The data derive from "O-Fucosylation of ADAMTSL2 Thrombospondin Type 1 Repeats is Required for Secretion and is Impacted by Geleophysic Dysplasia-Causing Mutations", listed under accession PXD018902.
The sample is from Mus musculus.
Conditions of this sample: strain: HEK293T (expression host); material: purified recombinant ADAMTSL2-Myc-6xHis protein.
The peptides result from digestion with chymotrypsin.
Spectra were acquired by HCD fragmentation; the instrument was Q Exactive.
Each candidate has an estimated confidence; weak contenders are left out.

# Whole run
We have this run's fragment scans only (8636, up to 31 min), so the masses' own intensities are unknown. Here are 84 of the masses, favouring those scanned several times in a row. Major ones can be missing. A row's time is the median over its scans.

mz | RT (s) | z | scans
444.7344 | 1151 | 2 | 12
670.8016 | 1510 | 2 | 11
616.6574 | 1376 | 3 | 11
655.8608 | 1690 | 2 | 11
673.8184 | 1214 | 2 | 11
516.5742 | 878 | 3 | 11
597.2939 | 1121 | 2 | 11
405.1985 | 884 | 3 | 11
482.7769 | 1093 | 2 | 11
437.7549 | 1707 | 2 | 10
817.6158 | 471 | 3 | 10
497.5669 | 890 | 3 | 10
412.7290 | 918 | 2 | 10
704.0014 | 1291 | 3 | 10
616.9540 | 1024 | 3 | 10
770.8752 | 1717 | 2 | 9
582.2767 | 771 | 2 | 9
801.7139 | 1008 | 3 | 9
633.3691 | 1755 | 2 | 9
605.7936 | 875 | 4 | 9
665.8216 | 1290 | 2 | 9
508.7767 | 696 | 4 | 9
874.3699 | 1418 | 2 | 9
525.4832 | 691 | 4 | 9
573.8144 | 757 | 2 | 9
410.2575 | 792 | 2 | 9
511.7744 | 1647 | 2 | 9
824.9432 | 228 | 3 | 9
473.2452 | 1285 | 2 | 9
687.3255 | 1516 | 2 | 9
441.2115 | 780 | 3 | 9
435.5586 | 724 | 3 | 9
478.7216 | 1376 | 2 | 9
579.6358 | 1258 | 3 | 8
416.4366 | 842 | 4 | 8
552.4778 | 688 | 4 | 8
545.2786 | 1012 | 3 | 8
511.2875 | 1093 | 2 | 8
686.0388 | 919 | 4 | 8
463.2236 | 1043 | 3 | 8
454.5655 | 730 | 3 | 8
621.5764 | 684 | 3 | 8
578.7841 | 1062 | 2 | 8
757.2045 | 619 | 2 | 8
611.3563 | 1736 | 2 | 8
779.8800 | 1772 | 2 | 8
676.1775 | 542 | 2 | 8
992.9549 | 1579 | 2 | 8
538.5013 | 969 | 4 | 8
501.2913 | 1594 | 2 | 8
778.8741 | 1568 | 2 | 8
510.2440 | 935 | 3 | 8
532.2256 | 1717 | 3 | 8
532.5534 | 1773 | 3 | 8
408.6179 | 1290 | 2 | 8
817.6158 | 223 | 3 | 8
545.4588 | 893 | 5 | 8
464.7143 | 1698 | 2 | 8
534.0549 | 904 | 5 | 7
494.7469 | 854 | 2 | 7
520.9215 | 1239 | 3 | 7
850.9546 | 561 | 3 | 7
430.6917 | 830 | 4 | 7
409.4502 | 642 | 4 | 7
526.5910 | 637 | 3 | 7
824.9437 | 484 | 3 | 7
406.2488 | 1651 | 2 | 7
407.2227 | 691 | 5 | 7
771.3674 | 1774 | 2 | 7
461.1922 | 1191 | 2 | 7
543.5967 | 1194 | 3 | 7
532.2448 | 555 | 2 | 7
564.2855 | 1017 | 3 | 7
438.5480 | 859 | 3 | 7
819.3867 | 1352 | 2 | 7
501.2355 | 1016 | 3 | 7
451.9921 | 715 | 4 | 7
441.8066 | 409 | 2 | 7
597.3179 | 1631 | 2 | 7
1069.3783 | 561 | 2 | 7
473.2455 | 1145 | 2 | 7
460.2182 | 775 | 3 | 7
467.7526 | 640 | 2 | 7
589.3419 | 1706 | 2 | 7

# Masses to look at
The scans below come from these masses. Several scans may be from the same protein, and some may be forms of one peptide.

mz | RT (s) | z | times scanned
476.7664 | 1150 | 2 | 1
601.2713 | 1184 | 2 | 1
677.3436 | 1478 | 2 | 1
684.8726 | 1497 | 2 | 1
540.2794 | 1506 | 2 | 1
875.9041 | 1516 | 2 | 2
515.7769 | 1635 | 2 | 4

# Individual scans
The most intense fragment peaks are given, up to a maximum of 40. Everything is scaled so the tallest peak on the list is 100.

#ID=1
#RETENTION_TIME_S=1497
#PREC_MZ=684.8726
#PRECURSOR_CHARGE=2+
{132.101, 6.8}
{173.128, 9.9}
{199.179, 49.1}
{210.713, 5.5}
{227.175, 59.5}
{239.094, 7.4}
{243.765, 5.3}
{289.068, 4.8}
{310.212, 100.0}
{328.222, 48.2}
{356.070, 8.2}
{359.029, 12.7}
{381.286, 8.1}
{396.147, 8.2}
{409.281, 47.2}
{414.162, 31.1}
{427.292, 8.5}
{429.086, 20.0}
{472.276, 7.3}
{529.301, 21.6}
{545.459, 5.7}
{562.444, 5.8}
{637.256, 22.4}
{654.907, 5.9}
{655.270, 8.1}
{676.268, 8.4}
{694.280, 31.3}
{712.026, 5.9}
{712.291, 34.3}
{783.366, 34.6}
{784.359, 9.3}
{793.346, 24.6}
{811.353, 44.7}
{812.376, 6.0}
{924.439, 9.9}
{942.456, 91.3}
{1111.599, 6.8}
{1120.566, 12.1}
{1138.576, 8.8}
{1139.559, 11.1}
Peak identities:
310.212  b3-H2O
942.456  y11
227.175  b2
199.179  a2
328.222  b3
409.281  b4-H2O
414.162  int. PGGSD
529.301  y6
1120.566  b13-H2O
924.439  y11-H2O
1138.576  b13
427.292  b4
472.276  y5
132.101  y1
Candidates, best first: {"LITVPGGSDGPSGVL": "almost certain, 99%"}

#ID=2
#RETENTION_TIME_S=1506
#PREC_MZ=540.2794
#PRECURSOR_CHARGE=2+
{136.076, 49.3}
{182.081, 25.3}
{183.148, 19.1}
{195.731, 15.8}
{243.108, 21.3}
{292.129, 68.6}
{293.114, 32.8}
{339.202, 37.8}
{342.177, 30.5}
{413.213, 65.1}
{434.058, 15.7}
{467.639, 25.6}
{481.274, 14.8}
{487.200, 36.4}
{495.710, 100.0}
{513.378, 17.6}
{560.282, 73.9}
Peak identities:
560.282  b5
292.129  y2-H2O
413.213  b4
136.076  imm Y
339.202  int. PLQ
293.114  y2-NH3
342.177  b3
182.081  y1
243.108  b2
Candidates, best first: {"NQVAFPLQY": "almost certain, 99%"}

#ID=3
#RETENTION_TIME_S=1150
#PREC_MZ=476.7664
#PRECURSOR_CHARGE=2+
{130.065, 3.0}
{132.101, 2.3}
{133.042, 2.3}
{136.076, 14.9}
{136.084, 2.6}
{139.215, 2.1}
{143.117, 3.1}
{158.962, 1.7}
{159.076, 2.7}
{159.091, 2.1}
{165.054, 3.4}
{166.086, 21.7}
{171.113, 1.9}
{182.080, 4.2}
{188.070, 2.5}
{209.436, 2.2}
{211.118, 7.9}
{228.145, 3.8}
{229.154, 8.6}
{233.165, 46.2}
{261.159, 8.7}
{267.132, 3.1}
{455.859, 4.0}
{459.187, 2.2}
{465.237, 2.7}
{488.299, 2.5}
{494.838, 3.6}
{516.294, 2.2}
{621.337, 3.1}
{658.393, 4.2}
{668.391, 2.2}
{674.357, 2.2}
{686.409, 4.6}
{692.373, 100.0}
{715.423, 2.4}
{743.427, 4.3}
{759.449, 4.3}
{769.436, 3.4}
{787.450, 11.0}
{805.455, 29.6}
Peak identities:
692.373  y6
233.165  a2
805.455  y7
166.086  y1
787.450  b7
261.159  b2
686.409  b6
759.449  a7
228.145  int. AR
769.436  b7-H2O
621.337  y5
267.132  y2
465.237  y4
488.299  b4
674.357  y6-H2O
668.391  b6-H2O
Candidates, best first: {"FLARPTTF": "almost certain, 99%"}

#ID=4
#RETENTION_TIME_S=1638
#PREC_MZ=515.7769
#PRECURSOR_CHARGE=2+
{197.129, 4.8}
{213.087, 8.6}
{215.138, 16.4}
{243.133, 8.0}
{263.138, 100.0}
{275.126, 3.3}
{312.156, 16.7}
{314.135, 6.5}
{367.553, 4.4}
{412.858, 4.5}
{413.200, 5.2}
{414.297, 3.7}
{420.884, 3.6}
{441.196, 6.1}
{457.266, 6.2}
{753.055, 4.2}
Peak identities:
263.138  y2
312.156  int. PDV
215.138  a2
213.087  int. PD
243.133  b2
314.135  int. TPD
457.266  b4
413.200  int. TPDV
197.129  int. VP
Candidates, best first: {"EIITPDVPF": "more likely than not, 80%"}

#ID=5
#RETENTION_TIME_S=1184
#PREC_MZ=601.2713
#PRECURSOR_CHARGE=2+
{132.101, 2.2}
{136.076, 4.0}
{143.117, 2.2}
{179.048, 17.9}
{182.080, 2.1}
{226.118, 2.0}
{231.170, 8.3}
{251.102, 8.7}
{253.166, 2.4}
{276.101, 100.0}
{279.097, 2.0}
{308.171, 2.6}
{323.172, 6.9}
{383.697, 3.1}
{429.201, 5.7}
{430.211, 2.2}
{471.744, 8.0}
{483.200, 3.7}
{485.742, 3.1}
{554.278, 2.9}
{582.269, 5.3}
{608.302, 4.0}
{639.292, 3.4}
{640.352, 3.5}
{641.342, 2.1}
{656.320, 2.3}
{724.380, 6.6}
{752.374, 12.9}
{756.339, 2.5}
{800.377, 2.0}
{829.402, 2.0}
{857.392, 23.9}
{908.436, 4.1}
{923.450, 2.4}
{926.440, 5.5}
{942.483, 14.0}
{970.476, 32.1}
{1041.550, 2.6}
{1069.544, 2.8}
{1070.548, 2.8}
Peak identities: nothing assigned
Candidates, best first: no peptide assigned

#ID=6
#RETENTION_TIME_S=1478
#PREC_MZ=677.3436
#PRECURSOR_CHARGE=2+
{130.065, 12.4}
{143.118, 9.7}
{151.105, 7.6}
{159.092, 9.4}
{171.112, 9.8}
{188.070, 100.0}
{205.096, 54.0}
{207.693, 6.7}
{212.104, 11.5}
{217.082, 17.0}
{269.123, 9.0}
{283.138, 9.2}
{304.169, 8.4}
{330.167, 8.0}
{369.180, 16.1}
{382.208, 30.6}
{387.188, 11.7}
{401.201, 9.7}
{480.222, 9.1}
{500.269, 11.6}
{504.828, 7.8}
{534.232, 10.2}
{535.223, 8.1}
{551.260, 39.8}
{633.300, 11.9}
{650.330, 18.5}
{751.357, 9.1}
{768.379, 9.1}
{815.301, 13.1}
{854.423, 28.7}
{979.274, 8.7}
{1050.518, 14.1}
Peak identities:
205.096  y1
382.208  int. LPGN
854.423  y8
369.180  b4-H2O
1050.518  b11
387.188  b4
500.269  b5
171.112  b2
143.118  a2
159.092  imm W
283.138  int. PNA
480.222  int. PGNPN
768.379  b8
751.357  b8-NH3
269.123  int. PGN
304.169  y2
330.167  int. SEL
Candidates, best first: {"AVSELPGNPNAVW": "almost certain, 99%"}

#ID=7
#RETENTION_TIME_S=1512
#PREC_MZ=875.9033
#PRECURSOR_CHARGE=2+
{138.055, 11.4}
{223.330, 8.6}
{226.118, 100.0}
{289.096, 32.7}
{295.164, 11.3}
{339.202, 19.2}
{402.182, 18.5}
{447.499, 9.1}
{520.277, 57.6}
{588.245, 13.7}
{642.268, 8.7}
Peak identities:
226.118  int. PQ
520.277  y4
289.096  b2
339.202  int. PQL
402.182  b3
588.245  b5
295.164  y2
Candidates, best first: {"C[Carbamidomethyl]QIADLANEDTPQLY": "highly likely, 90%"}

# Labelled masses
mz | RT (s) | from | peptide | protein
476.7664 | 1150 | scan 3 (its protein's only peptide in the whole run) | FLARPTTF | C1galt1c1 (rests on one peptide)
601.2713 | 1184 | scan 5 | unlabelled | -
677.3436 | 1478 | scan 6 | AVSELPGNPNAVW | Sf3b3
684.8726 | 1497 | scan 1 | LITVPGGSDGPSGVL | Sf3b3
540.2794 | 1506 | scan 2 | NQVAFPLQY | Sf3b3
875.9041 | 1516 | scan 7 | C[Carbamidomethyl]QIADLANEDTPQLY | Sf3b3
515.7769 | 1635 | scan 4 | EIITPDVPF (uncertain) | -

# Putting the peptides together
- Scans 1, 2, 6 and 7: 4 peptides of Splicing factor 3B subunit 3 (Sf3b3, Q921M3). These scans cover residues 235-249, 410-424, 448-460 and 775-783 of its 1217 residues.